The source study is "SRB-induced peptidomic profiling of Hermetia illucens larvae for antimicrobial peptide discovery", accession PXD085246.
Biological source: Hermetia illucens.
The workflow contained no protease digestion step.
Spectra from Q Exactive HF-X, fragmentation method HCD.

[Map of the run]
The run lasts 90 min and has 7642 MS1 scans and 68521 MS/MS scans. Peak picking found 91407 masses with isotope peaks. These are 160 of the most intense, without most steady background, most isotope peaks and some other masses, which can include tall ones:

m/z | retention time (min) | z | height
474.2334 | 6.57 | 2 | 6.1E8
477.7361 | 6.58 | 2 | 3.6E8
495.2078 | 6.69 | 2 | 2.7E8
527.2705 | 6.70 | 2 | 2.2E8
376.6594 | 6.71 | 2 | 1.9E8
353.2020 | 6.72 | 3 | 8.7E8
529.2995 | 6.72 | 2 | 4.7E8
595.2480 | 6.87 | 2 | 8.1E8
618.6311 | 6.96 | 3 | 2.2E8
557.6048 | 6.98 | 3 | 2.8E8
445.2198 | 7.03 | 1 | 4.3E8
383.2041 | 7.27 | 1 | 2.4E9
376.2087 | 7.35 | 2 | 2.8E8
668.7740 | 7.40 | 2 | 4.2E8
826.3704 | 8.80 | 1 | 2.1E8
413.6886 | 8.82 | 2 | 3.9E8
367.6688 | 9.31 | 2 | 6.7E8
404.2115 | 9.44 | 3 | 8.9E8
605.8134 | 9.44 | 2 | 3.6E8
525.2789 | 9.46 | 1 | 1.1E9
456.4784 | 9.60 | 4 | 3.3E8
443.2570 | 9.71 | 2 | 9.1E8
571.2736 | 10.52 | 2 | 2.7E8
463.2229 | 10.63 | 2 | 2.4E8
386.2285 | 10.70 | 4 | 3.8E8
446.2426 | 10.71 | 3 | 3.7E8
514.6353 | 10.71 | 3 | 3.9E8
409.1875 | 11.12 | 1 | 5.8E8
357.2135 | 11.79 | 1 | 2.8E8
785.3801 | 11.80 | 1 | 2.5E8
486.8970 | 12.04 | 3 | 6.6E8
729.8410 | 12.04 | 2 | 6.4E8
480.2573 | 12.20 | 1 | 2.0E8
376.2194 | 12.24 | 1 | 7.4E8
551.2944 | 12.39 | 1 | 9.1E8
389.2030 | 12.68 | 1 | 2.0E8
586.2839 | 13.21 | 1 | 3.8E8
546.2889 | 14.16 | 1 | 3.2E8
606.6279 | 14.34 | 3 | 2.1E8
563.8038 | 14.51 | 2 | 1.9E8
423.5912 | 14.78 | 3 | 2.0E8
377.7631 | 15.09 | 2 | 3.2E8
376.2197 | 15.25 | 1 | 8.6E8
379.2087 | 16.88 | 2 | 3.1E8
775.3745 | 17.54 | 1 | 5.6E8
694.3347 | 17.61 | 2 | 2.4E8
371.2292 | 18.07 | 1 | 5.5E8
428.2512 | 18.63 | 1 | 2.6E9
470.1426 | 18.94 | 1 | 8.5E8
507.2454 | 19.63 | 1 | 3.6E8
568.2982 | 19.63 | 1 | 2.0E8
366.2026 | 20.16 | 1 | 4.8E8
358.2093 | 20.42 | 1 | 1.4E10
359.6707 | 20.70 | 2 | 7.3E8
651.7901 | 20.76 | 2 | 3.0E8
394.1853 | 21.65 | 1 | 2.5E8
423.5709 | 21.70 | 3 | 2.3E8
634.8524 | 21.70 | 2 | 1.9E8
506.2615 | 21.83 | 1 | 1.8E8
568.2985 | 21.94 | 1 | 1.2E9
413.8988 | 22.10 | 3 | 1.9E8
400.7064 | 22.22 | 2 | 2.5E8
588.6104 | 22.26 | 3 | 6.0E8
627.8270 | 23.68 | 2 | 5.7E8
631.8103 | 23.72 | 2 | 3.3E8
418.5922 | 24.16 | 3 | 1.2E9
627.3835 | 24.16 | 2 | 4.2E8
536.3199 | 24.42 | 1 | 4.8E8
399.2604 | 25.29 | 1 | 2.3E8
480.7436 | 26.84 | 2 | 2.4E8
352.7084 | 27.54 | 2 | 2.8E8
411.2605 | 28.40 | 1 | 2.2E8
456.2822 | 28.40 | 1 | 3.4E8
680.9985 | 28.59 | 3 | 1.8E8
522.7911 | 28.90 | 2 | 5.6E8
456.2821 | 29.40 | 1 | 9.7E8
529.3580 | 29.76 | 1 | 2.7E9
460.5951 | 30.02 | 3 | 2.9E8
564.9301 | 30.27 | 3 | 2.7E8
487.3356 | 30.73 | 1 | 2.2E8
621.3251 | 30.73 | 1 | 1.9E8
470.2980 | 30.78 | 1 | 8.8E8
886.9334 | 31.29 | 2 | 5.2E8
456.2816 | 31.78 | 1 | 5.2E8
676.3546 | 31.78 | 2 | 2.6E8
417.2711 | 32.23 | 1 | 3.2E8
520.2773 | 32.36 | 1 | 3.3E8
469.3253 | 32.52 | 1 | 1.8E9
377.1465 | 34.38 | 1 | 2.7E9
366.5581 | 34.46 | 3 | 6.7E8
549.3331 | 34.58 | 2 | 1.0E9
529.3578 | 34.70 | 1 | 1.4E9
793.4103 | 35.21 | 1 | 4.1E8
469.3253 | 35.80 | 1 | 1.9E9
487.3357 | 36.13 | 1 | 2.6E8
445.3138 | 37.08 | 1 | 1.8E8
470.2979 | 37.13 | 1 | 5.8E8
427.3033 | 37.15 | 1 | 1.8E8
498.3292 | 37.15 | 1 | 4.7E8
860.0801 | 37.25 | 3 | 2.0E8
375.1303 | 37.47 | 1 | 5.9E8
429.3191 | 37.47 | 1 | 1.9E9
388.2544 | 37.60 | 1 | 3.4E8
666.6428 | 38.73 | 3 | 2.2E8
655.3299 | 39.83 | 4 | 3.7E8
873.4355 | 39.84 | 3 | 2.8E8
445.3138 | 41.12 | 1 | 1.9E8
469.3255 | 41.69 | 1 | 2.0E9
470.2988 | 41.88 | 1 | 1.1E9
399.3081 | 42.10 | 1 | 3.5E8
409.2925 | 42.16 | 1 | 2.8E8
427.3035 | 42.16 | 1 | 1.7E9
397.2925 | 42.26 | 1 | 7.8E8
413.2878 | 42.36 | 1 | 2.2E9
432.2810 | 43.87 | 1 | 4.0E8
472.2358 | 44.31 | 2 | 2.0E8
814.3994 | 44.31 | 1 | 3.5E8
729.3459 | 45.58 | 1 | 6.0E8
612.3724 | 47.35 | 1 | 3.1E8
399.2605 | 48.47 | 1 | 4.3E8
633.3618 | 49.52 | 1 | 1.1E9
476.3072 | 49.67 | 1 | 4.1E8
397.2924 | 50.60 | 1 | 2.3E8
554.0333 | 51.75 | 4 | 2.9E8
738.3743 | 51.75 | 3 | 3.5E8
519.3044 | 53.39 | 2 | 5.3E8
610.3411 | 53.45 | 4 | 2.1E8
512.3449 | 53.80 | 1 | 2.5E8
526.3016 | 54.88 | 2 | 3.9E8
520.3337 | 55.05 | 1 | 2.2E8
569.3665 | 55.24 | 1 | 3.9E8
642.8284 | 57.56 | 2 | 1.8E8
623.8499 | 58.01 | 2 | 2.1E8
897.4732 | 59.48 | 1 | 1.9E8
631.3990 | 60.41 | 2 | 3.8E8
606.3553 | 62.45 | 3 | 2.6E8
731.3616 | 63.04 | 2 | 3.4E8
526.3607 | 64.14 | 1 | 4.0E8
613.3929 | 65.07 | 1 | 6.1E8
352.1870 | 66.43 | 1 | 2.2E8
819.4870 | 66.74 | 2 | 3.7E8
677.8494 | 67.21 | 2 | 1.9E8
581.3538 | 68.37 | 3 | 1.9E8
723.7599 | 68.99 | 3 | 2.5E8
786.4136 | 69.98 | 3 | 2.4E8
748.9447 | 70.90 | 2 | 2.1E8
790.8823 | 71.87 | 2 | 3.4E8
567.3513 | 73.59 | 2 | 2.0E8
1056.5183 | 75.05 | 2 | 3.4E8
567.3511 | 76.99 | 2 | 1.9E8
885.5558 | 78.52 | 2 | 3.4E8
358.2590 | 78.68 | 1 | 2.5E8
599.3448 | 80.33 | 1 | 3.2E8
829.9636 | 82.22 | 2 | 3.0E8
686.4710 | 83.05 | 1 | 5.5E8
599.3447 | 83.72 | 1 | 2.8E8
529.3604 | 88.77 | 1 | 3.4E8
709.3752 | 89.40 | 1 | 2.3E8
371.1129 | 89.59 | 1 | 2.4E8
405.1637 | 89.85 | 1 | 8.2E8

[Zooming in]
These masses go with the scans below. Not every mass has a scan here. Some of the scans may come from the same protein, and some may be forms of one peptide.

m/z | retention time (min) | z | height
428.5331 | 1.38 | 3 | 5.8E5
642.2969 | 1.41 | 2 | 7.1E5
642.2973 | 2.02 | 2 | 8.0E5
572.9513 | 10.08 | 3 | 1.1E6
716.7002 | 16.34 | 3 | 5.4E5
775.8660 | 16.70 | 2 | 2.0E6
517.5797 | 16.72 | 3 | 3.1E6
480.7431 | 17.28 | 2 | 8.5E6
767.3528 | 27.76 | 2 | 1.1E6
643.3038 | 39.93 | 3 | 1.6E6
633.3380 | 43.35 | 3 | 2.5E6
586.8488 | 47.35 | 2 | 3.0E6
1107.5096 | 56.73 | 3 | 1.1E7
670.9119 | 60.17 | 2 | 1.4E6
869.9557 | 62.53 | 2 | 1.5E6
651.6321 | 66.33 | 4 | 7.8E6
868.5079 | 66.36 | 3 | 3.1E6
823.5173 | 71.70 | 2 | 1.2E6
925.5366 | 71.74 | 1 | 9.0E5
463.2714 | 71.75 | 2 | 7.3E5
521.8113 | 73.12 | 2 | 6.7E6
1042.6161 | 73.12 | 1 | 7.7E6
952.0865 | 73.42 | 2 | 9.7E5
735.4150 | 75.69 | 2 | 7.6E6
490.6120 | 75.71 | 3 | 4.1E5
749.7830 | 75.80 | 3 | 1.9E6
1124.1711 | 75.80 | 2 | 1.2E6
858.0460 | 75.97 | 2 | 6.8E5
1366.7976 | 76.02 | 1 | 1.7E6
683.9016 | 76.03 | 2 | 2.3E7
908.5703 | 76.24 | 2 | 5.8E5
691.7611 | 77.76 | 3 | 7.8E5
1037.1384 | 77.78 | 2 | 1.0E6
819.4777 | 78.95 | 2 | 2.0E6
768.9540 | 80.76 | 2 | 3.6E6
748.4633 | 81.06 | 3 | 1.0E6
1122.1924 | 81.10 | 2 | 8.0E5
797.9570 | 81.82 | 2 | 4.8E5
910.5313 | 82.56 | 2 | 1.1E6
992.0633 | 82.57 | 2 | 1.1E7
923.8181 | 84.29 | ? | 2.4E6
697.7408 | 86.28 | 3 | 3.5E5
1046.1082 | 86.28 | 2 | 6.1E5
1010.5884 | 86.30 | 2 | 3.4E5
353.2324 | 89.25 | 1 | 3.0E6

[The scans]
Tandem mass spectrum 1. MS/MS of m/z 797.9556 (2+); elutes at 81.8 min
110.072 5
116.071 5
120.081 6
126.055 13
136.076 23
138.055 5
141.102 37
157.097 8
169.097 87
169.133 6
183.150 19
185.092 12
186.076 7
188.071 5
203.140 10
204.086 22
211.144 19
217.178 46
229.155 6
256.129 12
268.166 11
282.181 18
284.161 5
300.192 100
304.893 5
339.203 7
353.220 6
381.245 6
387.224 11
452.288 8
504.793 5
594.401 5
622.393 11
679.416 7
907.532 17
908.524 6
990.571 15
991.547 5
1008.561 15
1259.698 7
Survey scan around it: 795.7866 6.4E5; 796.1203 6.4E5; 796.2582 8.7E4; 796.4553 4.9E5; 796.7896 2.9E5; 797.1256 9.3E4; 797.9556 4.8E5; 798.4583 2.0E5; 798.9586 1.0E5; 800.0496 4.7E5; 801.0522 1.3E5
Rank 1: APLGLGLGLDTLSSPAL
Assignment confidence: 99%
Next best: -
Marked peaks: y2 at 203.140; y3 at 300.192; y4 at 387.224; b2 at 169.097; b3 at 282.181; b4 at 339.203; b5 at 452.288; b7 at 622.393; b8 at 679.416; b10 at 907.532; b11-H2O at 990.571; a2 at 141.102; a7 at 594.401; int. SP-CO at 157.097; int. PL-CO at 183.150; int. SP at 185.092; int. PL at 211.144; int. SPA at 256.129; int. PLG at 268.166

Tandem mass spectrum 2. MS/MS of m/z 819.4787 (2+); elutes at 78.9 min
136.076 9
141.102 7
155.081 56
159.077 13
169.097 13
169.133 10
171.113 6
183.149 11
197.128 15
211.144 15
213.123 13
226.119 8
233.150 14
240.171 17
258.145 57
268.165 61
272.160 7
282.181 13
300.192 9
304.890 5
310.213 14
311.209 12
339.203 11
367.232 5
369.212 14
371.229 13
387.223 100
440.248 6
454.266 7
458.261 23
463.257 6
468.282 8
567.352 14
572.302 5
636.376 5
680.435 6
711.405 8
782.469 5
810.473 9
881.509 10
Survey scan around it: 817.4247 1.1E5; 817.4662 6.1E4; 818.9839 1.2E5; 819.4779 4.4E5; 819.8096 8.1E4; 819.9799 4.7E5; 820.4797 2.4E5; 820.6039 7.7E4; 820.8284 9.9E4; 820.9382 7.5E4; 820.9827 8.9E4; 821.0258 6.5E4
Rank 1: SAVLPVIGSSLGVAPGLT
Assignment confidence: 99%
Next best: -
Marked peaks: y2 at 233.150; y4 at 387.223; y5 at 458.261; b2 at 159.077; b3 at 258.145; b4 at 371.229; b5 at 468.282; b6 at 567.352; b7 at 680.435; y3-H2O at 272.160; y4-H2O at 369.212; y5-H2O at 440.248; p-H2O++ at 810.473; int. AP-CO at 141.102; int. PG at 155.081; int. AP at 169.097; int. PV-CO at 169.133; int. AV at 171.113; int. LP-CO at 183.149; int. PV at 197.128; int. LP at 211.144; int. APG at 226.119; int. VAP at 268.165; int. VLP at 310.213; int. APGL at 339.203; int. PVIG at 367.232; int. PVIGS at 454.266

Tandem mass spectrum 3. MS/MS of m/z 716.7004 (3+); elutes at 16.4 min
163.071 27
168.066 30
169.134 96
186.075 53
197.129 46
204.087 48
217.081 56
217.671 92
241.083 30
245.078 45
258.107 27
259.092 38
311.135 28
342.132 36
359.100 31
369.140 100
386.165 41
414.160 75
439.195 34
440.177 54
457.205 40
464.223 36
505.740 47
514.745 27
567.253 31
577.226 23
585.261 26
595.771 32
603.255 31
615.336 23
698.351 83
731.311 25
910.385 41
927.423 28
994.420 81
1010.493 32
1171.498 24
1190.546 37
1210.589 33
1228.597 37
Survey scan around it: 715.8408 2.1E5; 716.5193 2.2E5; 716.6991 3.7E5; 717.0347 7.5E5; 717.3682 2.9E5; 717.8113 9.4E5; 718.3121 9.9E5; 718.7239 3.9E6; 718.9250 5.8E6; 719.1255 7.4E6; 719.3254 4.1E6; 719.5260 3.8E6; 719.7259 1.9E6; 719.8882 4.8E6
Rank 1: KLEARQQANAKGLYYHEE
Assignment confidence: 60%
Next best: -
Marked peaks: y3 at 414.160; y4 at 577.226; y7 at 910.385; y17++ at 1010.493; y2-H2O at 259.092

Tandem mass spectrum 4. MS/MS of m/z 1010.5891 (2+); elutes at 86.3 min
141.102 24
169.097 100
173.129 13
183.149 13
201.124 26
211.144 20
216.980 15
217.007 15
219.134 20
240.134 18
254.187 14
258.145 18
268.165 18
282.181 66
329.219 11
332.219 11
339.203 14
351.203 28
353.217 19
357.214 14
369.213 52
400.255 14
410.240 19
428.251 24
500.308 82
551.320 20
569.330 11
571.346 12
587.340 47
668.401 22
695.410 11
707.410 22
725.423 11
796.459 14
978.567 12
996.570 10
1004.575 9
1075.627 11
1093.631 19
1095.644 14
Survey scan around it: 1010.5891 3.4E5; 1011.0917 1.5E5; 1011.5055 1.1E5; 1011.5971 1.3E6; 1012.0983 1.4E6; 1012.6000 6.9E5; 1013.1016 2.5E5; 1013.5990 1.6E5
Rank 1: SLGVAPGLTSIVGPSLAPAISI
Assignment confidence: 99%
Next best: -
Marked peaks: y2 at 219.134; y3 at 332.219; y5 at 500.308; y6 at 571.346; b2 at 201.124; b3 at 258.145; b4 at 357.214; b5 at 428.251; b8 at 695.410; b9 at 796.459; b11 at 996.570; b12 at 1095.644; b3-H2O at 240.134; b4-H2O at 339.203; b5-H2O at 410.240; b11-H2O at 978.567; a2 at 173.129; a4 at 329.219; a5 at 400.255; int. VAP at 268.165; int. LAP at 282.181; int. LAPA at 353.217; int. PGLT at 369.213; int. PGLTSI at 569.330

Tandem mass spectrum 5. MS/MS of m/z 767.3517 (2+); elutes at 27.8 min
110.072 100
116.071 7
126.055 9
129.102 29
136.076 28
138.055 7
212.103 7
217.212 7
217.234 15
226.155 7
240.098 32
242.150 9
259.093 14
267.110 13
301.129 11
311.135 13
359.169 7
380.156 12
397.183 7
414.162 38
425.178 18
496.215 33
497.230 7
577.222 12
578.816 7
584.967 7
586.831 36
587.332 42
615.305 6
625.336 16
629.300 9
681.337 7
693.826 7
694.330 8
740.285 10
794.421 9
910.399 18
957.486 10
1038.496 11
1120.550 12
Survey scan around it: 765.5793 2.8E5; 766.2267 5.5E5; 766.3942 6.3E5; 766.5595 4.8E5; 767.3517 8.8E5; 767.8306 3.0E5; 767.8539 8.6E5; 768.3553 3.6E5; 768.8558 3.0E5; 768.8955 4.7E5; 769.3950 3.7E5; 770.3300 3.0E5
Rank 1: [-17.0265]-QQANAKGLYYHEE
Assignment confidence: 99%
Next best: -
Marked peaks: y3 at 414.162; y4 at 577.222; y5 at 740.285; y7 at 910.399; y8 at 1038.496; b2 at 240.098; b3 at 311.135; b4 at 425.178; b5 at 496.215; b7 at 681.337; b8 at 794.421; b9 at 957.486; b10 at 1120.550; b11++ at 629.300; b12++ at 693.826; y2-H2O at 259.093; a2 at 212.103; a4 at 397.183; int. HE at 267.110; int. YH at 301.129; immonium H at 110.072; immonium Y at 136.076; b12++ isotope at 694.330

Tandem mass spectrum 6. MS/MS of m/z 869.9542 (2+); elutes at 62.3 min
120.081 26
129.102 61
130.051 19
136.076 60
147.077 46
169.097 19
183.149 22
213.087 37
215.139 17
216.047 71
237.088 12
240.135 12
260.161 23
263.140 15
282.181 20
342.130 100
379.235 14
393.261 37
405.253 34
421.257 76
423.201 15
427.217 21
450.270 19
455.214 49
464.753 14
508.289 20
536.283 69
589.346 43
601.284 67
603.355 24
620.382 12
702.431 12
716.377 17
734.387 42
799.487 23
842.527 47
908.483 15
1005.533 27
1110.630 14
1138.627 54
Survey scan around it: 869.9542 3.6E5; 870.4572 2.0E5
Rank 1: VGEHIPTPPPIPDEIQ
Assignment confidence: 99%
Next best: -
Marked peaks: y1 at 147.077; y2 at 260.161; y5 at 601.284; y8 at 908.483; y9 at 1005.533; b4 at 423.201; b5 at 536.283; b7 at 734.387; b9++ at 464.753; b11 at 1138.627; y1-NH3 at 130.051; b7-H2O at 716.377; a2 at 129.102; a5 at 508.289; a11 at 1110.630; int. PDE at 342.130; int. PPPI at 405.253; int. IPDE at 455.214; int. PTPPPI at 603.355

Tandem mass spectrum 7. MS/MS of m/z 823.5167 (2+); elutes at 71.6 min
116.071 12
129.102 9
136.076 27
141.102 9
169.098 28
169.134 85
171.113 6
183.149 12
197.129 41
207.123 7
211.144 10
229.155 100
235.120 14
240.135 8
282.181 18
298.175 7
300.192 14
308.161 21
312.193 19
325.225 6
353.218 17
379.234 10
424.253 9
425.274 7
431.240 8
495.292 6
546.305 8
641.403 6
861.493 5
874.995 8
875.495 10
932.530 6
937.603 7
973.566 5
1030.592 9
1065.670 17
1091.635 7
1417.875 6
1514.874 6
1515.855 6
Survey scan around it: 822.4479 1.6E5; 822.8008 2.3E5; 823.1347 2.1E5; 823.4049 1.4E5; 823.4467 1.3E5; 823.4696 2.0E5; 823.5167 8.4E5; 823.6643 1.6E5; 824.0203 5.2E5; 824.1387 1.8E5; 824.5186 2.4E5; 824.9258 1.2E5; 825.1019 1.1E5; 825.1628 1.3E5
Rank 1: TPIIKTGIIGAPAIAPL
Assignment confidence: 90%
Next best: -
Marked peaks: y2 at 229.155; y3 at 300.192; b3 at 312.193; b4 at 425.274; b9 at 937.603; b11 at 1065.670; b15 at 1417.875; y2-H2O at 211.144; y3-H2O at 282.181; a2 at 171.113; int. APA at 240.135; int. APAI at 353.218

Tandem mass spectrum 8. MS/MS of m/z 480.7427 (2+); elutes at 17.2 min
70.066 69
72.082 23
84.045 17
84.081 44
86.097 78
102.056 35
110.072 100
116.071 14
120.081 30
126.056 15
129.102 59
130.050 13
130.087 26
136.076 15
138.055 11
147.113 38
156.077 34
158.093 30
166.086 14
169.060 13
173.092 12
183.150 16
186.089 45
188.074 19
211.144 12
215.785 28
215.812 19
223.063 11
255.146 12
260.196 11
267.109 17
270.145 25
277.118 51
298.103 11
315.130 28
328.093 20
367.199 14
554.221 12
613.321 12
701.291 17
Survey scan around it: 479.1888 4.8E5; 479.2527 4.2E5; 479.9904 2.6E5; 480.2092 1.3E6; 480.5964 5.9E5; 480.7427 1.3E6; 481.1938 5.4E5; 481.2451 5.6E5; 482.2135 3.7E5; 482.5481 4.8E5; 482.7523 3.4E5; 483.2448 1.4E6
Rank 1: HEETGFLK
Assignment confidence: 85%
Next best: -
Marked peaks: y1 at 147.113; y2 at 260.196; b2 at 267.109; b5 at 554.221; b6 at 701.291; y1-H2O at 129.102; y1-NH3 at 130.087; immonium E-H2O at 84.045; immonium K-NH3 at 84.081; immonium L/I at 86.097; immonium E at 102.056; immonium H at 110.072; immonium F at 120.081

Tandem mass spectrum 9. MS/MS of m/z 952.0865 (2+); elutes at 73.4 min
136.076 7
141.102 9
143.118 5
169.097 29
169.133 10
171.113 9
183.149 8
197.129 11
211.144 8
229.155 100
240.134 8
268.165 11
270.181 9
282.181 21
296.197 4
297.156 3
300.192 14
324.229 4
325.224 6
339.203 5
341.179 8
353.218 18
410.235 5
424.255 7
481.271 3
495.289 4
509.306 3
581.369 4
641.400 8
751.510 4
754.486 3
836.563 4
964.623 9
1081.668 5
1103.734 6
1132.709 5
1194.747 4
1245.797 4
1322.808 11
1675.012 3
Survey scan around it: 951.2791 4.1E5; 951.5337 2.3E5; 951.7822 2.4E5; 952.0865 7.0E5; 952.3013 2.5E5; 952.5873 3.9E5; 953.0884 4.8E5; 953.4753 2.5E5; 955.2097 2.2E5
Compared with scan 7, the neutral mass is about 257.14 Da heavier. Recurring here: scan 7's y2 and y3. Moved by the same mass: scan 7's b9 to 1194.747 (b12 here), b11 to 1322.808 (b14 here), b15 to 1675.012 (b18 here).
Rank 1: AVSTPIIKTGIIGAPAIAPL
Assignment confidence: 90%
Next best: -
Marked peaks: y2 at 229.155; y3 at 300.192; y6 at 581.369; b2 at 171.113; b11 at 1081.668; b12 at 1194.747; b14 at 1322.808; b18 at 1675.012; y2-H2O at 211.144; y3-H2O at 282.181; b3-H2O at 240.134; b4-H2O at 341.179; a2 at 143.118; int. AP-CO at 141.102; int. AP at 169.097; int. GAPA at 297.156; int. PII at 324.229; int. IGAP at 339.203; int. APAI at 353.218

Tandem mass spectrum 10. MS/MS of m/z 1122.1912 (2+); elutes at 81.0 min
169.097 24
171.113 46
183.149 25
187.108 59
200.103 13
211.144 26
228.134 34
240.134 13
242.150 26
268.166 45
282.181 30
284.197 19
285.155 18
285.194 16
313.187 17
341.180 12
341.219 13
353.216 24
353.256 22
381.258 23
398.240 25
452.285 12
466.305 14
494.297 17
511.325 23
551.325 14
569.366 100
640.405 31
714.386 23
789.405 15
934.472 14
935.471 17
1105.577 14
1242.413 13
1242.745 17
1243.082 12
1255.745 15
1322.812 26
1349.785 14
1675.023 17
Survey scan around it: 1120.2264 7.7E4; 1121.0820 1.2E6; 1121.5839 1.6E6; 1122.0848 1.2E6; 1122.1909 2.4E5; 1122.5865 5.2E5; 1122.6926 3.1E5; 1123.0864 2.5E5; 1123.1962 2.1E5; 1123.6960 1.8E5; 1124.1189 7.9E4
Compared with scan 9, this peptide measures about 340.21 Da heavier. Recurring here: scan 9's b2, b14 and b18. Moved by the same mass: scan 9's y2 to 569.366 (y6 here), y3 to 640.405 (y7 here).
Rank 1: AVSTPIIKTGIIGAPAIAPLGLGL
Assignment confidence: 60%
Next best: -
Marked peaks: y6 at 569.366; y7 at 640.405; b2 at 171.113; b14 at 1322.812; b18 at 1675.023; y3-H2O at 284.197; y4-H2O at 341.219; b3-H2O at 240.134; b4-H2O at 341.180; b6-H2O at 551.325; int. GLG at 228.134; int. IGA at 242.150; int. PLG at 268.166; int. PAI at 282.181

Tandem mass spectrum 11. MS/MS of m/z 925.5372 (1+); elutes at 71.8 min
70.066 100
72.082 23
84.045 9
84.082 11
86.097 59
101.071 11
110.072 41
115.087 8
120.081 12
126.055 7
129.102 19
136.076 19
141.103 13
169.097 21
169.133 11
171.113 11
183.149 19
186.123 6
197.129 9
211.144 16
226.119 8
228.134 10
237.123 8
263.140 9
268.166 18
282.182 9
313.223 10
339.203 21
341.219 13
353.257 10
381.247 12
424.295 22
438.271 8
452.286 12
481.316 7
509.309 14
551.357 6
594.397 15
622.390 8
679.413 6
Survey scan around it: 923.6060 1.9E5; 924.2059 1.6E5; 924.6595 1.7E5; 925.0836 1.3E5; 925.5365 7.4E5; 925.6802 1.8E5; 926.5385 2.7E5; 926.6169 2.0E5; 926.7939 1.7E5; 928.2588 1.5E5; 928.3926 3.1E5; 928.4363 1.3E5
Against scan 1, this peptide measures about 669.37 Da lighter. Shared peaks include scan 1's b2, b3, b4, b5, b7 and b8.
Rank 1: APLGLGLGLD
Assignment confidence: 99%
Next best: -
Marked peaks: b2 at 169.097; b3 at 282.182; b4 at 339.203; b5 at 452.286; b6 at 509.309; b7 at 622.390; b8 at 679.413; a2 at 141.103; a5 at 424.295; a6 at 481.316; a7 at 594.397; int. LG at 171.113; int. PL-CO at 183.149; int. PL at 211.144; int. GLG at 228.134; int. PLG at 268.166; int. LGLG at 341.219; int. PLGL at 381.247; int. PLGLG at 438.271; int. PLGLGL at 551.357; immonium P at 70.066; immonium L/I at 86.097

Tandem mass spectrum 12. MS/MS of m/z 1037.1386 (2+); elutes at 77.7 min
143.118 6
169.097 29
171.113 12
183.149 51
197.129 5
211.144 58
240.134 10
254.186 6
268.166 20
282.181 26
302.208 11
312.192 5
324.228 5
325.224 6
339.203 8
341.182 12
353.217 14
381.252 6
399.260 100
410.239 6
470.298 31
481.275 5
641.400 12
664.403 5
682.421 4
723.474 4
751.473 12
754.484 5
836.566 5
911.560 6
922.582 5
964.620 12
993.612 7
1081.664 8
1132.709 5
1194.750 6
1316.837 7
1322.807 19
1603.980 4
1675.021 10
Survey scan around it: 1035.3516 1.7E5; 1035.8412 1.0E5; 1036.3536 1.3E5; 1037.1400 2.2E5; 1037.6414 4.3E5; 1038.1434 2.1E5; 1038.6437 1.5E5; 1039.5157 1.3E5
Relative to scan 9, the neutral mass is about 170.10 Da heavier. Recurring here: scan 9's b2, b11, b12, b14 and b18. Shifted by that mass: scan 9's y2 to 399.260 (y4 here), y3 to 470.298 (y5 here), y6 to 751.473 (y8 here).
Rank 1: AVSTPIIKTGIIGAPAIAPLGL
Assignment confidence: 90%
Next best: -
Marked peaks: y3 at 302.208; y4 at 399.260; y5 at 470.298; y8 at 751.473; b2 at 171.113; b7 at 682.421; b9 at 911.560; b11 at 1081.664; b12 at 1194.750; b14 at 1322.807; b17 at 1603.980; b18 at 1675.021; y4-H2O at 381.252; b3-H2O at 240.134; b4-H2O at 341.182; b7-H2O at 664.403; a2 at 143.118; int. AP at 169.097; int. PI-CO at 183.149; int. PI at 211.144; int. PLG at 268.166; int. PAI at 282.181; int. TPI at 312.192; int. PII at 324.228; int. IGAP at 339.203; int. APAI at 353.217

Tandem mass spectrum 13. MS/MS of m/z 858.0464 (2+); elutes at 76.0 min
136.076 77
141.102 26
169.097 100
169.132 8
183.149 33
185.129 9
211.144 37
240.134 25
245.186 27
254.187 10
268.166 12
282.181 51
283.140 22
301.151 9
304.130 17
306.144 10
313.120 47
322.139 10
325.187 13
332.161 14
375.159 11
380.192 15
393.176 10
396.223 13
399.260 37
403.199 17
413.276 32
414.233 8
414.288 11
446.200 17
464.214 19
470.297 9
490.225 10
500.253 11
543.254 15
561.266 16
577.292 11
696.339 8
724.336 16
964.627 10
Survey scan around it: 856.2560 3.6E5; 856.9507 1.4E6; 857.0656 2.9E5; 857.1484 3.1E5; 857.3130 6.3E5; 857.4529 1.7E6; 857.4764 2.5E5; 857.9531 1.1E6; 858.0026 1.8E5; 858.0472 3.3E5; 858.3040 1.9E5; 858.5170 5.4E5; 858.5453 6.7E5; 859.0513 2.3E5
Against scan 12, the neutral mass is about 358.18 Da lighter. Recurring here: scan 12's y4 and y5. Shifted by that mass: scan 12's b14 to 964.627 (b10 here).
Rank 1: PIIKTGIIGAPAIAPLGL
Assignment confidence: 60%
Next best: -
Marked peaks: y4 at 399.260; y5 at 470.297; b2 at 211.144; b10 at 964.627; a2 at 183.149
Likely interfering peptide: AAYSALPAAYSAYPAIL (2+, m/z 856.95): y2 at 245.186; b3 at 306.144; b4 at 393.176; y4 at 413.276; b5 at 464.214

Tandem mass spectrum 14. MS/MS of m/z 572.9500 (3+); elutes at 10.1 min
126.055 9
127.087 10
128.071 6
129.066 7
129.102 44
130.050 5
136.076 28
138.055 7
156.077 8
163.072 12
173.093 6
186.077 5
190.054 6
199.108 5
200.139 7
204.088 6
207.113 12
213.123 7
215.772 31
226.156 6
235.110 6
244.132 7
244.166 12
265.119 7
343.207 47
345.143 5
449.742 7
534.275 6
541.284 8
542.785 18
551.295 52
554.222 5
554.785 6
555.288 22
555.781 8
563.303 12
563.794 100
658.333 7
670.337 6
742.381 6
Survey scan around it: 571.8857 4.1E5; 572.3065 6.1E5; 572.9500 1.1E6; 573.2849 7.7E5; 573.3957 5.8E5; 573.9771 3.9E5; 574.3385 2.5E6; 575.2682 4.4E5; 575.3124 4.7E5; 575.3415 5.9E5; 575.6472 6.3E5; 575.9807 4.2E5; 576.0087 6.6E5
Rank 1: YAGIKQQEEESAHRA
Assignment confidence: 60%
Next best: -
Marked peaks: y5 at 541.284; y6 at 670.337; b2 at 235.110; a2 at 207.113; immonium Y at 136.076

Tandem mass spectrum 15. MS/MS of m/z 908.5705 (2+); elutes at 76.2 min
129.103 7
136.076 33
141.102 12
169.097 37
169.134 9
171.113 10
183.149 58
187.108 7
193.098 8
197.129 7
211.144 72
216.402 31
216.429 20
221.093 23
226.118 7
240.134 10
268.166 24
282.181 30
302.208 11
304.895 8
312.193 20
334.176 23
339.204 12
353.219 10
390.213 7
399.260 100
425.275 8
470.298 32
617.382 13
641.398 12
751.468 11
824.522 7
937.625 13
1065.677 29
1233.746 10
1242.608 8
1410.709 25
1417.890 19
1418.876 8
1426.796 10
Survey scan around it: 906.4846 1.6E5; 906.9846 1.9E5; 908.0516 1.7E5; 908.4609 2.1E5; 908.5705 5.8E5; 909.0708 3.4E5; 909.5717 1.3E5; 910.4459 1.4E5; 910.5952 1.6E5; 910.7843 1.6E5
Compared with scan 7, the neutral mass is about 170.11 Da heavier. Shared peaks include that scan's b3, b4, b9, b11 and b15. Shifted by that mass: scan 7's y2 to 399.260 (y4 here), y3 to 470.298 (y5 here).
Rank 1: TPIIKTGIIGAPAIAPLGL
Assignment confidence: 99%
Next best: -
Marked peaks: y3 at 302.208; y4 at 399.260; y5 at 470.298; y8 at 751.468; b3 at 312.193; b4 at 425.275; b8 at 824.522; b9 at 937.625; b11 at 1065.677; b13 at 1233.746; b13++ at 617.382; b15 at 1417.890; a2 at 171.113; int. GAP at 226.118; int. APA at 240.134; int. PLG at 268.166; int. PAI at 282.181; int. IGAP at 339.204; int. APAI at 353.219

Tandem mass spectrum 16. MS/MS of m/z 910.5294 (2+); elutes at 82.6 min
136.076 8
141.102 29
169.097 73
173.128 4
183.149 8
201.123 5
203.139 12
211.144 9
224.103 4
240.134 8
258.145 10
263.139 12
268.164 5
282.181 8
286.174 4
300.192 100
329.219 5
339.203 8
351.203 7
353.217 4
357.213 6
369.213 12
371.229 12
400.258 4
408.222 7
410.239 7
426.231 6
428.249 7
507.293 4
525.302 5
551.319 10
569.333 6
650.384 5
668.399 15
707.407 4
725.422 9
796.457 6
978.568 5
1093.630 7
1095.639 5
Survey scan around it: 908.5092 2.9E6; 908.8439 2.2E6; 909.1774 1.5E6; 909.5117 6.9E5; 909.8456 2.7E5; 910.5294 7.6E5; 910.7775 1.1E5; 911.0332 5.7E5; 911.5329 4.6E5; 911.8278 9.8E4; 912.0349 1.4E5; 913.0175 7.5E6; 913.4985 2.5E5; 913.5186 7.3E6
Relative to scan 4, the neutral mass is about 200.12 Da lighter. Shared peaks include that scan's b2, b3, b4, b5, b9 and b12. Shifted by that mass: that scan's y5 to 300.192 (y3 here), y6 to 371.229 (y4 here).
Rank 1: SLGVAPGLTSIVGPSLAPAI
Assignment confidence: 99%
Next best: -
Marked peaks: y2 at 203.139; y3 at 300.192; y4 at 371.229; y7 at 668.399; y8 at 725.422; b2 at 201.123; b3 at 258.145; b4 at 357.213; b5 at 428.249; b6 at 525.302; b9 at 796.457; b12 at 1095.639; y3-H2O at 282.181; y4-H2O at 353.217; y7-H2O at 650.384; y8-H2O at 707.407; b3-H2O at 240.134; b4-H2O at 339.203; b5-H2O at 410.239; b6-H2O at 507.293; b11-H2O at 978.568; a2 at 173.128; a4 at 329.219; a5 at 400.258; int. AP-CO at 141.102; int. AP at 169.097; int. VAP at 268.164; int. PGLT at 369.213; int. PGLTSI at 569.333

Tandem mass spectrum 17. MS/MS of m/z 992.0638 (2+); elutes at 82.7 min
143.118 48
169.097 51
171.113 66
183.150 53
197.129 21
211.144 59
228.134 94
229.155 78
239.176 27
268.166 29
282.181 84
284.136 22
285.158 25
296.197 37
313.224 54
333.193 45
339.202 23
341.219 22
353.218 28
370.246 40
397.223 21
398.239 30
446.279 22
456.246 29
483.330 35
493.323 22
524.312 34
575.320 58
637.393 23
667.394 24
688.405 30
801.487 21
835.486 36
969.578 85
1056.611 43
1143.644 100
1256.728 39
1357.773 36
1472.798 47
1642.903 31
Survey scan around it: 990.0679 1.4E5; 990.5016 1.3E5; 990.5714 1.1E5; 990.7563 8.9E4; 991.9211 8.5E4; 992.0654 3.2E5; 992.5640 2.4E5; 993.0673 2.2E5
Rank 1: GLGLGLDTLSSPALIELWK
Assignment confidence: 99%
Next best: -
Marked peaks: y2 at 333.193; y3 at 446.279; y4 at 575.320; y5 at 688.405; y6 at 801.487; y8 at 969.578; y9 at 1056.611; y10 at 1143.644; y11 at 1256.728; y12 at 1357.773; y13 at 1472.798; y15 at 1642.903; b2 at 171.113; b3 at 228.134; b4 at 341.219; b5 at 398.239; a2 at 143.118; a4 at 313.224; a5 at 370.246; int. PA at 169.097; int. PAL at 282.181; int. PALIE at 524.312; int. PALIEL at 637.393

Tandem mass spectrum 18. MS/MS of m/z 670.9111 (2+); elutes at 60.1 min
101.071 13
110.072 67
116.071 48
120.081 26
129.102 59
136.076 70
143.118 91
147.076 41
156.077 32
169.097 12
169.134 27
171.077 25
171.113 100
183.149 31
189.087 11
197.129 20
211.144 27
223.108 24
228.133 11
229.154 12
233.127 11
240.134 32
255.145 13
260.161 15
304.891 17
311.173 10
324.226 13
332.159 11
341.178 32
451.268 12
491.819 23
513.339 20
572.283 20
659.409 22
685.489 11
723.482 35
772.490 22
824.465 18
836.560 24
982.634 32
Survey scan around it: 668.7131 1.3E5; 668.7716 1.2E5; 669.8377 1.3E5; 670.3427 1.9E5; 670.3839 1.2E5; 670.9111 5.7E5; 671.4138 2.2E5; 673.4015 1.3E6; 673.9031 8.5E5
Rank 1: AVSTPIIKTGIIGA
Assignment confidence: 90%
Next best: -
Marked peaks: y2 at 147.076; y3 at 260.161; y7 at 659.409; y8 at 772.490; y10 at 982.634; y10++ at 491.819; b2 at 171.113; b3-H2O at 240.134; b4-H2O at 341.178; a2 at 143.118; int. PII at 324.226

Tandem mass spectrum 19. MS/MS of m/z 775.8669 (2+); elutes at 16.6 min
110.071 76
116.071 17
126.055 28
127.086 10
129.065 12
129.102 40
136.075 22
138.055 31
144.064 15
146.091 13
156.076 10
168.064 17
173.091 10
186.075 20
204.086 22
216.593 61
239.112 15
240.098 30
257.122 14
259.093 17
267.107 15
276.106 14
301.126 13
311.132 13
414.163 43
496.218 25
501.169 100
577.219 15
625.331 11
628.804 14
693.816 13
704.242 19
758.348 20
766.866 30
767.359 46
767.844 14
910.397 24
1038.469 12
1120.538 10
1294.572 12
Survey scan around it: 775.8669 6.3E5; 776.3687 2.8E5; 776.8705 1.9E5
Compared with scan 5, this peptide measures about 17.03 Da heavier. The peaks in common include scan 5's y3, y4 and y7. Shifted by that mass: scan 5's b2 to 257.122.
Rank 1: QQANAKGLYYHEE
Assignment confidence: 90%
Next best: -
Marked peaks: y3 at 414.163; y4 at 577.219; y7 at 910.397; y8 at 1038.469; y11 at 1294.572; b2 at 257.122; y2-H2O at 259.093; b2-H2O at 239.112; b2-NH3 at 240.098; b3-NH3 at 311.132; b5-NH3 at 496.218; b10-NH3 at 1120.538; b11-H2O++ at 628.804; b12-NH3++ at 693.816; p-H2O++ at 766.866; p-NH3++ at 767.359; int. HE at 267.107; int. YH at 301.126; immonium H at 110.071; immonium Y at 136.075

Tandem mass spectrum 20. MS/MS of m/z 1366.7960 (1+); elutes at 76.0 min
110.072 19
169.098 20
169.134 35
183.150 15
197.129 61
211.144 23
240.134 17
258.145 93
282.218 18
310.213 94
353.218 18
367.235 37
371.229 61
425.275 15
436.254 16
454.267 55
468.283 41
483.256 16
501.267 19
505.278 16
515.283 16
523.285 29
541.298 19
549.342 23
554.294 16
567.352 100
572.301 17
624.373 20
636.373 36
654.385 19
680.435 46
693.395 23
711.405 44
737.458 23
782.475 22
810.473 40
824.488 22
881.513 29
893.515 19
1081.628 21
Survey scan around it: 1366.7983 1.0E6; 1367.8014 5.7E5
Relative to scan 2, the neutral mass is about 271.15 Da lighter. Shared peaks include scan 2's b3, b4, b5, b6 and b7.
Rank 1: SAVLPVIGSSLGVAP
Assignment confidence: 99%
Next best: -
Marked peaks: b3 at 258.145; b4 at 371.229; b5 at 468.283; b6 at 567.352; b7 at 680.435; b8 at 737.458; b9 at 824.488; b12 at 1081.628; y2-H2O at 169.098; y10-H2O at 881.513; b10-H2O at 893.515; int. VLP at 310.213; int. PVIG at 367.235; int. PVIGS at 454.267; int. PVIGSS at 541.298

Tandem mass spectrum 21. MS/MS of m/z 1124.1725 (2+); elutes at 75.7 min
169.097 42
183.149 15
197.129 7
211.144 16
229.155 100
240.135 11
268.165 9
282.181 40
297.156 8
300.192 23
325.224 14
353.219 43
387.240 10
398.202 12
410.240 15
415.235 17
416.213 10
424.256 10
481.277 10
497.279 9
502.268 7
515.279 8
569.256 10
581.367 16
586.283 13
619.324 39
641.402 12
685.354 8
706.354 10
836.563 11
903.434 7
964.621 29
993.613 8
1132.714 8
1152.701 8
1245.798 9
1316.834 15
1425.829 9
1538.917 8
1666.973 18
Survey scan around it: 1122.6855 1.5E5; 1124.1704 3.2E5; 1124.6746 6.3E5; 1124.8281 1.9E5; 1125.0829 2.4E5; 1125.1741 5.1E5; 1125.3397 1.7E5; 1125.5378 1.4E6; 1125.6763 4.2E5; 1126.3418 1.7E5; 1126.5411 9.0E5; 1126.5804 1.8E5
Compared with scan 9, the neutral mass is about 344.17 Da heavier. The peaks in common include that scan's y2, y3 and y6. Shifted by that mass: that scan's b2 to 515.279 (b6 here), b11 to 1425.829 (b15 here), b12 to 1538.917 (b16 here), b14 to 1666.973 (b18 here).
Rank 1: GSSIAVSTPIIKTGIIGAPAIAPL
Assignment confidence: 90%
Next best: -
Marked peaks: y2 at 229.155; y3 at 300.192; y6 at 581.367; b5 at 416.213; b6 at 515.279; b15 at 1425.829; b16 at 1538.917; b18 at 1666.973; y2-H2O at 211.144; y3-H2O at 282.181; y14-H2O at 1316.834; b5-H2O at 398.202; b8-H2O at 685.354; int. APA at 240.135; int. GAPA at 297.156; int. APAI at 353.219

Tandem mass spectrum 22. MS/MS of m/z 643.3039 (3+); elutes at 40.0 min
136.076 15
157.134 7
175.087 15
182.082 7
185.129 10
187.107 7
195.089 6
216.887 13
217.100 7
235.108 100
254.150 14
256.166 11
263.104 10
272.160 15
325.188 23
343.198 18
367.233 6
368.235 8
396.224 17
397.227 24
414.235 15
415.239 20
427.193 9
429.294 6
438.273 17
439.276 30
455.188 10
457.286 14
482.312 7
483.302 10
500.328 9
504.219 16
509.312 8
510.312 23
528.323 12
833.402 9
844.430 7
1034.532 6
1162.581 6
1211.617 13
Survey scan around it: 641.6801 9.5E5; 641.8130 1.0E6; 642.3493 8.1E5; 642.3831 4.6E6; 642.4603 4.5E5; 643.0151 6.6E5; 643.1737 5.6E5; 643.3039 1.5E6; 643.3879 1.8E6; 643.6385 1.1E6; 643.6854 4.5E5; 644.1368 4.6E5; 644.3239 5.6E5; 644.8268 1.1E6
Rank 1: DFSETHPNGVLVQHGQY
Assignment confidence: 90%
Next best: -
Marked peaks: y1 at 182.082; y4 at 504.219; y7 at 844.430; y11 at 1211.617; y15++ at 833.402; b2 at 263.104; a2 at 235.108; int. SETH at 455.188; immonium Y at 136.076

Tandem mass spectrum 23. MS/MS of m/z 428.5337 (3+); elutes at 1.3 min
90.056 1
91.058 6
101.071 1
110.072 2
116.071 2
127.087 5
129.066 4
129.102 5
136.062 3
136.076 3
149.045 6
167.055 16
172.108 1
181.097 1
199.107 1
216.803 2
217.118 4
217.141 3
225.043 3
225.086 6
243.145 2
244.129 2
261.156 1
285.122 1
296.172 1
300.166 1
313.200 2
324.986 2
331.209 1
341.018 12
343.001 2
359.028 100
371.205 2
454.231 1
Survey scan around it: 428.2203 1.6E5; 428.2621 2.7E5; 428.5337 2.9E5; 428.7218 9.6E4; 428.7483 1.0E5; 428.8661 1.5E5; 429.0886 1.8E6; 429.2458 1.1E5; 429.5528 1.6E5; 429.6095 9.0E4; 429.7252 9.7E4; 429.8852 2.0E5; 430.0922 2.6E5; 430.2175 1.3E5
Rank 1: NKEQSQDGSYK
Assignment confidence: 90%
Next best: -
Marked peaks: y3++ at 199.107; y4 at 454.231; b2 at 243.145; y1-H2O at 129.102; immonium Q at 101.071; immonium Y at 136.076

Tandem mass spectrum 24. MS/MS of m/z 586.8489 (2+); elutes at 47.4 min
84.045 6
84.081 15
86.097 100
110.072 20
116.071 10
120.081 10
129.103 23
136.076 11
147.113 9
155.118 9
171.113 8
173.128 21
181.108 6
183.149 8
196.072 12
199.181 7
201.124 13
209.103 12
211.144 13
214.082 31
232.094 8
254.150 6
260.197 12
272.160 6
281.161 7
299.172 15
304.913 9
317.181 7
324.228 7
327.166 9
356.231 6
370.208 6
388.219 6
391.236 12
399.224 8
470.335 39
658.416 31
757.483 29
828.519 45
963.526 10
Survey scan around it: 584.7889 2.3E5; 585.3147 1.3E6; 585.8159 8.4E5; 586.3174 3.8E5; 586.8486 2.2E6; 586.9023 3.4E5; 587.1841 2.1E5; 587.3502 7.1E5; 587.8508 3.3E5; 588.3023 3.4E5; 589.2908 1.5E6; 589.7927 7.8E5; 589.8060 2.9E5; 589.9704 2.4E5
Rank 1: GSSIAVSTPIIK
Assignment confidence: 99%
Next best: -
Marked peaks: y1 at 147.113; y2 at 260.197; y4 at 470.335; y6 at 658.416; y7 at 757.483; y8 at 828.519; b3 at 232.094; y1-H2O at 129.103; b3-H2O at 214.082; b4-H2O at 327.166; int. AV at 171.113; int. SI-CO at 173.128; int. PI-CO at 183.149; int. SI at 201.124; int. PI at 211.144; int. SIA-H2O at 254.150; int. SIA at 272.160; int. PII at 324.228; int. STPI at 399.224; immonium K-NH3 at 84.081; immonium L/I at 86.097

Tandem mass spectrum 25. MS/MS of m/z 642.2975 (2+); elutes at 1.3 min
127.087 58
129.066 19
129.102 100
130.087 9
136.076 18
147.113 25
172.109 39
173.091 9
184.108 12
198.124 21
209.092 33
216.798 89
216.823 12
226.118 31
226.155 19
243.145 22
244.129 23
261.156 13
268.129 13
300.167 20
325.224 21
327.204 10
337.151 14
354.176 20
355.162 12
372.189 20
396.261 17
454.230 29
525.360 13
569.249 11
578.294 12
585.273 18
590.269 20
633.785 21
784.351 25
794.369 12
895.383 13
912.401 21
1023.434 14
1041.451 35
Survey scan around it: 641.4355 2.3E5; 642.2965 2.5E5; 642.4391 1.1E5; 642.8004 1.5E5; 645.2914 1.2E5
Rank 1: NKEQSQDGSYK
Assignment confidence: 99%
Next best: -
Marked peaks: y1 at 147.113; y4 at 454.230; y7 at 784.351; y8 at 912.401; y9 at 1041.451; y10++ at 585.273; b2 at 243.145; b3 at 372.189; y1-H2O at 129.102; y1-NH3 at 130.087; y8-NH3 at 895.383; y9-H2O at 1023.434; b2-NH3 at 226.118; b3-H2O at 354.176; b3-NH3 at 355.162; p-NH3++ at 633.785; immonium Y at 136.076

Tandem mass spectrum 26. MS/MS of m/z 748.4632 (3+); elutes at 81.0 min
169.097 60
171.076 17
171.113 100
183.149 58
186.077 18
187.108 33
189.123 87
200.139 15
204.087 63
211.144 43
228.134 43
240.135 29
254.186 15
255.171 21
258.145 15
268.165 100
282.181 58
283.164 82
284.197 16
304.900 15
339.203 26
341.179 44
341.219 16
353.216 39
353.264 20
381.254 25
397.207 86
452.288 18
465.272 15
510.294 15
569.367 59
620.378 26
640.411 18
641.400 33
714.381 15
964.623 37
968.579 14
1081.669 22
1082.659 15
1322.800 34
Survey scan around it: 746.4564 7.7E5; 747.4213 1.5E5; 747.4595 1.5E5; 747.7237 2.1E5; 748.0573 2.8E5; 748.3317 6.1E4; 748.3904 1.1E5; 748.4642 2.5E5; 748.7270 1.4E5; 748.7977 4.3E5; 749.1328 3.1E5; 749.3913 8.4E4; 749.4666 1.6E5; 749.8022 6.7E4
Against scan 12, this peptide measures about 170.11 Da heavier. The peaks in common include that scan's b2, b11 and b14. Moved by the same mass: that scan's y4 to 569.367 (y6 here), y5 to 640.411 (y7 here).
Rank 1: AVSTPIIKTGIIGAPAIAPLGLGL
Assignment confidence: 90%
Next best: -
Marked peaks: y2 at 189.123; y6 at 569.367; y7 at 640.411; b2 at 171.113; b3 at 258.145; b10 at 968.579; b11 at 1081.669; b14 at 1322.800; y3-H2O at 284.197; y4-H2O at 341.219; b3-H2O at 240.135; b4-H2O at 341.179; int. GLG at 228.134; int. PLG at 268.165; int. PAI at 282.181; int. IGAP at 339.203

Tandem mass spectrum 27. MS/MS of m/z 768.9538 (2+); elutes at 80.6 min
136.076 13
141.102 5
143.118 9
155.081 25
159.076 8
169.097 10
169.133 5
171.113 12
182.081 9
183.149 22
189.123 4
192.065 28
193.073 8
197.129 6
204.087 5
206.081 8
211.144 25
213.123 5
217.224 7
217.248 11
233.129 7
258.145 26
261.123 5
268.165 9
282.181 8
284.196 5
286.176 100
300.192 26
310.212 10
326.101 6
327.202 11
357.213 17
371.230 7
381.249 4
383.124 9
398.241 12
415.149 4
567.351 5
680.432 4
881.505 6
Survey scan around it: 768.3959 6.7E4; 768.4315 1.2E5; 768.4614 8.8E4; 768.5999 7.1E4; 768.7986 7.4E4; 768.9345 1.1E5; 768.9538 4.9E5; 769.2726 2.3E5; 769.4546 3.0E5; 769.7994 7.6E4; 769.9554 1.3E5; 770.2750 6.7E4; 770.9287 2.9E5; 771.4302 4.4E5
Relative to scan 2, this peptide measures about 101.05 Da lighter. Recurring here: scan 2's b2, b3, b4, b6 and b7. Shifted by that mass: that scan's y4 to 286.176 (y3 here), y5 to 357.213 (y4 here).
Rank 1: SAVLPVIGSSLGVAPGL
Assignment confidence: 99%
Next best: -
Marked peaks: y2 at 189.123; y3 at 286.176; y4 at 357.213; b2 at 159.076; b3 at 258.145; b4 at 371.230; b6 at 567.351; b7 at 680.432; y2-H2O at 171.113; y3-H2O at 268.165; int. AVL at 284.196; int. VLP at 310.212; int. AVLP at 381.249

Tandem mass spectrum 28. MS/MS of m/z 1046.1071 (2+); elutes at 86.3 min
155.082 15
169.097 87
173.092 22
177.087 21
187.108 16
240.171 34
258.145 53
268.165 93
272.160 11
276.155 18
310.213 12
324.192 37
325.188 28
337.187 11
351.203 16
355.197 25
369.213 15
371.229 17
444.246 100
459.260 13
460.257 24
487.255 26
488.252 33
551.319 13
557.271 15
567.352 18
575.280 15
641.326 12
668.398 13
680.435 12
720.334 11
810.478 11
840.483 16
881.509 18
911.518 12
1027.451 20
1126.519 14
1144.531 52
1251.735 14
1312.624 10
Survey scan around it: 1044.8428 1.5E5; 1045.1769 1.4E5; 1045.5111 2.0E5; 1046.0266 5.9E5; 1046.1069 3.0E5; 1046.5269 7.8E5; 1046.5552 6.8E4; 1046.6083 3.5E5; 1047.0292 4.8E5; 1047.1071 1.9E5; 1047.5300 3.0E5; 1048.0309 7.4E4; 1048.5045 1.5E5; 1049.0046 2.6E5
Against scan 2, the neutral mass is about 453.26 Da heavier. Shared peaks include that scan's b3, b4, b6 and b7. Shifted by that mass: scan 2's y4 to 840.483 (y9 here).
Rank 1: SAVLPVIGSSLGVAPGLTSIVGP
Assignment confidence: 90%
Next best: -
Marked peaks: y2 at 173.092; y3 at 272.160; y9 at 840.483; b3 at 258.145; b4 at 371.229; b6 at 567.352; b7 at 680.435; b10 at 911.518; b14 at 1251.735; y2-H2O at 155.082; y7-H2O at 668.398

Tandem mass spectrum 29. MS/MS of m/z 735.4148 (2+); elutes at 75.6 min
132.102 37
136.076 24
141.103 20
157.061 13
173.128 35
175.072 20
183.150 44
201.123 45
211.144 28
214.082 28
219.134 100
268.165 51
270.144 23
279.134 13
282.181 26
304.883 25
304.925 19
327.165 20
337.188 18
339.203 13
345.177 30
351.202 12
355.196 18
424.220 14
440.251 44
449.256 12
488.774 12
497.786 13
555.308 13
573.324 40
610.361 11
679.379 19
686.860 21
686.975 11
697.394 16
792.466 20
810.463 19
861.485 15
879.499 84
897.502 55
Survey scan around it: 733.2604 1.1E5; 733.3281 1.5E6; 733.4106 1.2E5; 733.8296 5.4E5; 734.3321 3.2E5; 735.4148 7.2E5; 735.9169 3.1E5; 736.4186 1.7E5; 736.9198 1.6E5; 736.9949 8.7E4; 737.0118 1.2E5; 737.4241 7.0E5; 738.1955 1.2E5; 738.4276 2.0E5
Rank 1: APLGTLGSLSPLGSSI
Assignment confidence: 99%
Next best: -
Marked peaks: y1 at 132.102; y2 at 219.134; y6 at 573.324; b3 at 282.181; b4 at 339.203; b5 at 440.251; b7 at 610.361; b8 at 697.394; b9 at 810.463; b10 at 897.502; y2-H2O at 201.123; y4-H2O at 345.177; y6-H2O at 555.308; b8-H2O at 679.379; b9-H2O at 792.466; b10-H2O at 879.499; a2 at 141.103; int. SS-H2O at 157.061; int. SS at 175.072; int. PL-CO at 183.150; int. PL at 211.144; int. PLG at 268.165; int. SPLG at 355.196

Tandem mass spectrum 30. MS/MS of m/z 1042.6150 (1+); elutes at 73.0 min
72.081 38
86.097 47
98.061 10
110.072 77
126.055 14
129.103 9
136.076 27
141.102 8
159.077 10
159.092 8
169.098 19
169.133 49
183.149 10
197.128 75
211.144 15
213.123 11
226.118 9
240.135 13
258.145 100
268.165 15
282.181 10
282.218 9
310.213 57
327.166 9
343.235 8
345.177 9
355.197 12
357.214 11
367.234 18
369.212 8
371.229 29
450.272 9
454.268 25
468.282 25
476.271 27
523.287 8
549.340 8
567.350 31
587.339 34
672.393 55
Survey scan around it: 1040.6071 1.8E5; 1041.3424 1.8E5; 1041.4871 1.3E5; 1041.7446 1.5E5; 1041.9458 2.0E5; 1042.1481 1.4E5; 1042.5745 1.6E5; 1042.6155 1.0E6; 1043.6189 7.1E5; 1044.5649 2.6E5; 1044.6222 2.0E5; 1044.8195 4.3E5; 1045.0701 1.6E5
Against scan 20, this peptide measures about 324.18 Da lighter. Recurring here: scan 20's b3, b4, b5 and b6.
Rank 1: SAVLPVIGSSL
Assignment confidence: 99%
Next best: -
Marked peaks: y5 at 476.271; y7 at 672.393; b2 at 159.077; b3 at 258.145; b4 at 371.229; b5 at 468.282; b6 at 567.350; y4-H2O at 345.177; b5-H2O at 450.272; b6-H2O at 549.340; a4 at 343.235; int. VLP at 310.213; int. VIGS at 357.214; int. PVIG at 367.234; int. PVIGS at 454.268; immonium V at 72.081; immonium L/I at 86.097

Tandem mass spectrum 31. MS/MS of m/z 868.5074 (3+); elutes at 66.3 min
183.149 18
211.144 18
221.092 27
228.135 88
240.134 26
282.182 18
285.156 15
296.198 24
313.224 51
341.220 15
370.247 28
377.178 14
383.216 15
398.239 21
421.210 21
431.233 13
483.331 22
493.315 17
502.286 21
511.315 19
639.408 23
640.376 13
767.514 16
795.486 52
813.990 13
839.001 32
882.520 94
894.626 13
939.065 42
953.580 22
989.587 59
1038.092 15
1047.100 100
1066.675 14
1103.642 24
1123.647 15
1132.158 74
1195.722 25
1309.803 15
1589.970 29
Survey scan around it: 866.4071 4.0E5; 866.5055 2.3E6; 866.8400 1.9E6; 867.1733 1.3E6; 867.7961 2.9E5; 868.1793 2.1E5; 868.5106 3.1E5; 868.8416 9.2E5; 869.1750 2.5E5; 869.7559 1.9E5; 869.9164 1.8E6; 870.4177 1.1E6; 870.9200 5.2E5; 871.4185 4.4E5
Relative to scan 17, the neutral mass is about 620.39 Da heavier. Shared peaks include that scan's b3, b4 and b5. Shifted by that mass: that scan's y2 to 953.580 (y7 here), y3 to 1066.675 (y8 here), y4 to 1195.722 (y9 here), y8 to 1589.970 (y13 here).
Rank 1: GLGLGLDTLSSPALIELWKKKRAH
Assignment confidence: 99%
Next best: -
Marked peaks: y3 at 383.216; y5 at 639.408; y6 at 767.514; y7 at 953.580; y8 at 1066.675; y9 at 1195.722; y13 at 1589.970; y13++ at 795.486; y14++ at 839.001; y15++ at 882.520; y16++ at 939.065; y17++ at 989.587; y19++ at 1103.642; y20++ at 1132.158; b3 at 228.135; b4 at 341.220; b5 at 398.239; b20++ at 1047.100; y20-NH3++ at 1123.647; b6-H2O at 493.315; b20-H2O++ at 1038.092; a4 at 313.224; a5 at 370.247; int. PAL at 282.182

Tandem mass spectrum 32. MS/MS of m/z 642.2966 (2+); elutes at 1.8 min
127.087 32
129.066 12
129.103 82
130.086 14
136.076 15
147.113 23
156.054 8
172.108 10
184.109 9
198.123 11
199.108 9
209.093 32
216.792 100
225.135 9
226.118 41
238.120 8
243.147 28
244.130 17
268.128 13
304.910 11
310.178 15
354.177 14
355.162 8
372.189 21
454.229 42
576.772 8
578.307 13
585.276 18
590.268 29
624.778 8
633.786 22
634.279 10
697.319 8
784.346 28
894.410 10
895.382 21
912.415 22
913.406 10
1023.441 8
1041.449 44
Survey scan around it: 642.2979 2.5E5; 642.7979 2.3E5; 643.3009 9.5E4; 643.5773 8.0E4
Same precursor as scan 25. Shared peaks include scan 25's b2, b3, y1, y4, y7, y8, y9 and y10++.
Rank 1: NKEQSQDGSYK
Assignment confidence: 99%
Next best: -
Marked peaks: y1 at 147.113; y2 at 310.178; y4 at 454.229; y6 at 697.319; y7 at 784.346; y8 at 912.415; y9 at 1041.449; y10++ at 585.276; b2 at 243.147; b3 at 372.189; y1-H2O at 129.103; y1-NH3 at 130.086; y8-H2O at 894.410; y8-NH3 at 895.382; y9-H2O at 1023.441; y10-NH3++ at 576.772; b2-H2O at 225.135; b2-NH3 at 226.118; b3-H2O at 354.177; b3-NH3 at 355.162; p-NH3++ at 633.786; immonium Y at 136.076

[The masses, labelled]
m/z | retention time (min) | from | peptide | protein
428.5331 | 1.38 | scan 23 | NKEQSQDGSYK | Uncharacterized protein (A0A7R8U9L6)
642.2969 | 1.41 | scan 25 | NKEQSQDGSYK | Uncharacterized protein (A0A7R8U9L6)
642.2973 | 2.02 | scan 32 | NKEQSQDGSYK | Uncharacterized protein (A0A7R8U9L6)
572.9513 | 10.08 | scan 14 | YAGIKQQEEESAHRA (uncertain) | Uncharacterized protein (A0A7R8U9L6), if the peptide is right
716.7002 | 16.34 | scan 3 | KLEARQQANAKGLYYHEE (uncertain) | Uncharacterized protein (A0A7R8U9L6), if the peptide is right
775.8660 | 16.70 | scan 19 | QQANAKGLYYHEE | Uncharacterized protein (A0A7R8U9L6)
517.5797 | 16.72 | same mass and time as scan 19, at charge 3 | QQANAKGLYYHEE | Uncharacterized protein (A0A7R8U9L6)
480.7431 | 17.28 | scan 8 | HEETGFLK | Uncharacterized protein (A0A7R8U9L6)
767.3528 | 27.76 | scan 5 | [-17.0265]-QQANAKGLYYHEE | Uncharacterized protein (A0A7R8U9L6)
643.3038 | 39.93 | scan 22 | DFSETHPNGVLVQHGQY | Uncharacterized protein (A0A7R8U9L6)
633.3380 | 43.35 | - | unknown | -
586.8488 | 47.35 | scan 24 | GSSIAVSTPIIK | Uncharacterized protein (A0A7R8YPL2)
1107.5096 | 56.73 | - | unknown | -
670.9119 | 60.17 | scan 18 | AVSTPIIKTGIIGA | Uncharacterized protein (A0A7R8YPL2)
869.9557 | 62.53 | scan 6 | VGEHIPTPPPIPDEIQ | Uncharacterized protein (A0A7R8U9L6)
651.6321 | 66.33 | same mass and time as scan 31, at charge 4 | GLGLGLDTLSSPALIELWKKKRAH | Uncharacterized protein (A0A7R8YPL2)
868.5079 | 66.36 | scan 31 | GLGLGLDTLSSPALIELWKKKRAH | Uncharacterized protein (A0A7R8YPL2)
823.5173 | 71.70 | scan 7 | TPIIKTGIIGAPAIAPL | Uncharacterized protein (A0A7R8YPL2)
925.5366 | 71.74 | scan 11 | APLGLGLGLD | Uncharacterized protein (A0A7R8YPL2)
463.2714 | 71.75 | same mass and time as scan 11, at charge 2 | APLGLGLGLD | Uncharacterized protein (A0A7R8YPL2)
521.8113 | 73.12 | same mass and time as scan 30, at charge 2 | SAVLPVIGSSL | Uncharacterized protein (A0A7R8YPL2)
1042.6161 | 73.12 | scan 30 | SAVLPVIGSSL | Uncharacterized protein (A0A7R8YPL2)
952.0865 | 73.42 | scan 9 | AVSTPIIKTGIIGAPAIAPL | Uncharacterized protein (A0A7R8YPL2)
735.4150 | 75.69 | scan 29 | APLGTLGSLSPLGSSI | Uncharacterized protein (A0A7R8YPL2)
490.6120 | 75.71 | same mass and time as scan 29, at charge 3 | APLGTLGSLSPLGSSI | Uncharacterized protein (A0A7R8YPL2)
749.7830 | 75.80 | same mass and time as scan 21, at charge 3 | GSSIAVSTPIIKTGIIGAPAIAPL | Uncharacterized protein (A0A7R8YPL2)
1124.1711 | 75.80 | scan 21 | GSSIAVSTPIIKTGIIGAPAIAPL | Uncharacterized protein (A0A7R8YPL2)
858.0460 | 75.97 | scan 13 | PIIKTGIIGAPAIAPLGL (uncertain) | Uncharacterized protein (A0A7R8YPL2), if the peptide is right
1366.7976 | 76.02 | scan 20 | SAVLPVIGSSLGVAP | Uncharacterized protein (A0A7R8YPL2)
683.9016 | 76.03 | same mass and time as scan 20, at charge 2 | SAVLPVIGSSLGVAP | Uncharacterized protein (A0A7R8YPL2)
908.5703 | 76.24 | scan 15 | TPIIKTGIIGAPAIAPLGL | Uncharacterized protein (A0A7R8YPL2)
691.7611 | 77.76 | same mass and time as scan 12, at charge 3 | AVSTPIIKTGIIGAPAIAPLGL | Uncharacterized protein (A0A7R8YPL2)
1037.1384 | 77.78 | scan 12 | AVSTPIIKTGIIGAPAIAPLGL | Uncharacterized protein (A0A7R8YPL2)
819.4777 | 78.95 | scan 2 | SAVLPVIGSSLGVAPGLT | Uncharacterized protein (A0A7R8YPL2)
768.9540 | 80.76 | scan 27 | SAVLPVIGSSLGVAPGL | Uncharacterized protein (A0A7R8YPL2)
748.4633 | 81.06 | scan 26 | AVSTPIIKTGIIGAPAIAPLGLGL | Uncharacterized protein (A0A7R8YPL2)
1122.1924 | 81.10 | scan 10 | AVSTPIIKTGIIGAPAIAPLGLGL (uncertain) | Uncharacterized protein (A0A7R8YPL2), if the peptide is right
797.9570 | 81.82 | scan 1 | APLGLGLGLDTLSSPAL | Uncharacterized protein (A0A7R8YPL2)
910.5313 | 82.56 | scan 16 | SLGVAPGLTSIVGPSLAPAI | Uncharacterized protein (A0A7R8YPL2)
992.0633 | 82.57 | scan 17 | GLGLGLDTLSSPALIELWK | Uncharacterized protein (A0A7R8YPL2)
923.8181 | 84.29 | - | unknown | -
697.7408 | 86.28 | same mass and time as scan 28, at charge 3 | SAVLPVIGSSLGVAPGLTSIVGP | Uncharacterized protein (A0A7R8YPL2)
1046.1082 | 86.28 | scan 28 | SAVLPVIGSSLGVAPGLTSIVGP | Uncharacterized protein (A0A7R8YPL2)
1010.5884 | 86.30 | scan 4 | SLGVAPGLTSIVGPSLAPAISI | Uncharacterized protein (A0A7R8YPL2)
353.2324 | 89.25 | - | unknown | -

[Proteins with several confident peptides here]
- Scans 1, 2, 4, 7, 9, 11, 12, 15, 16, 17, 18, 20, 21, 24, 26, 27, 28, 29, 30 and 31: 20 peptides of Uncharacterized protein (HERILL_LOCUS3992, A0A7R8YPL2). These scans cover residues 17-107 of its 107 residues. Scans 10 and 13 may belong here too.
- Scans 5, 6, 8, 19, 22, 23, 25 and 32: 5 peptides of Uncharacterized protein (HERILL_LOCUS118, A0A7R8U9L6). These scans cover residues 47-57, 68-92, 116-131 and 166-178 of its 178 residues. Scans 3 and 14 may belong here too.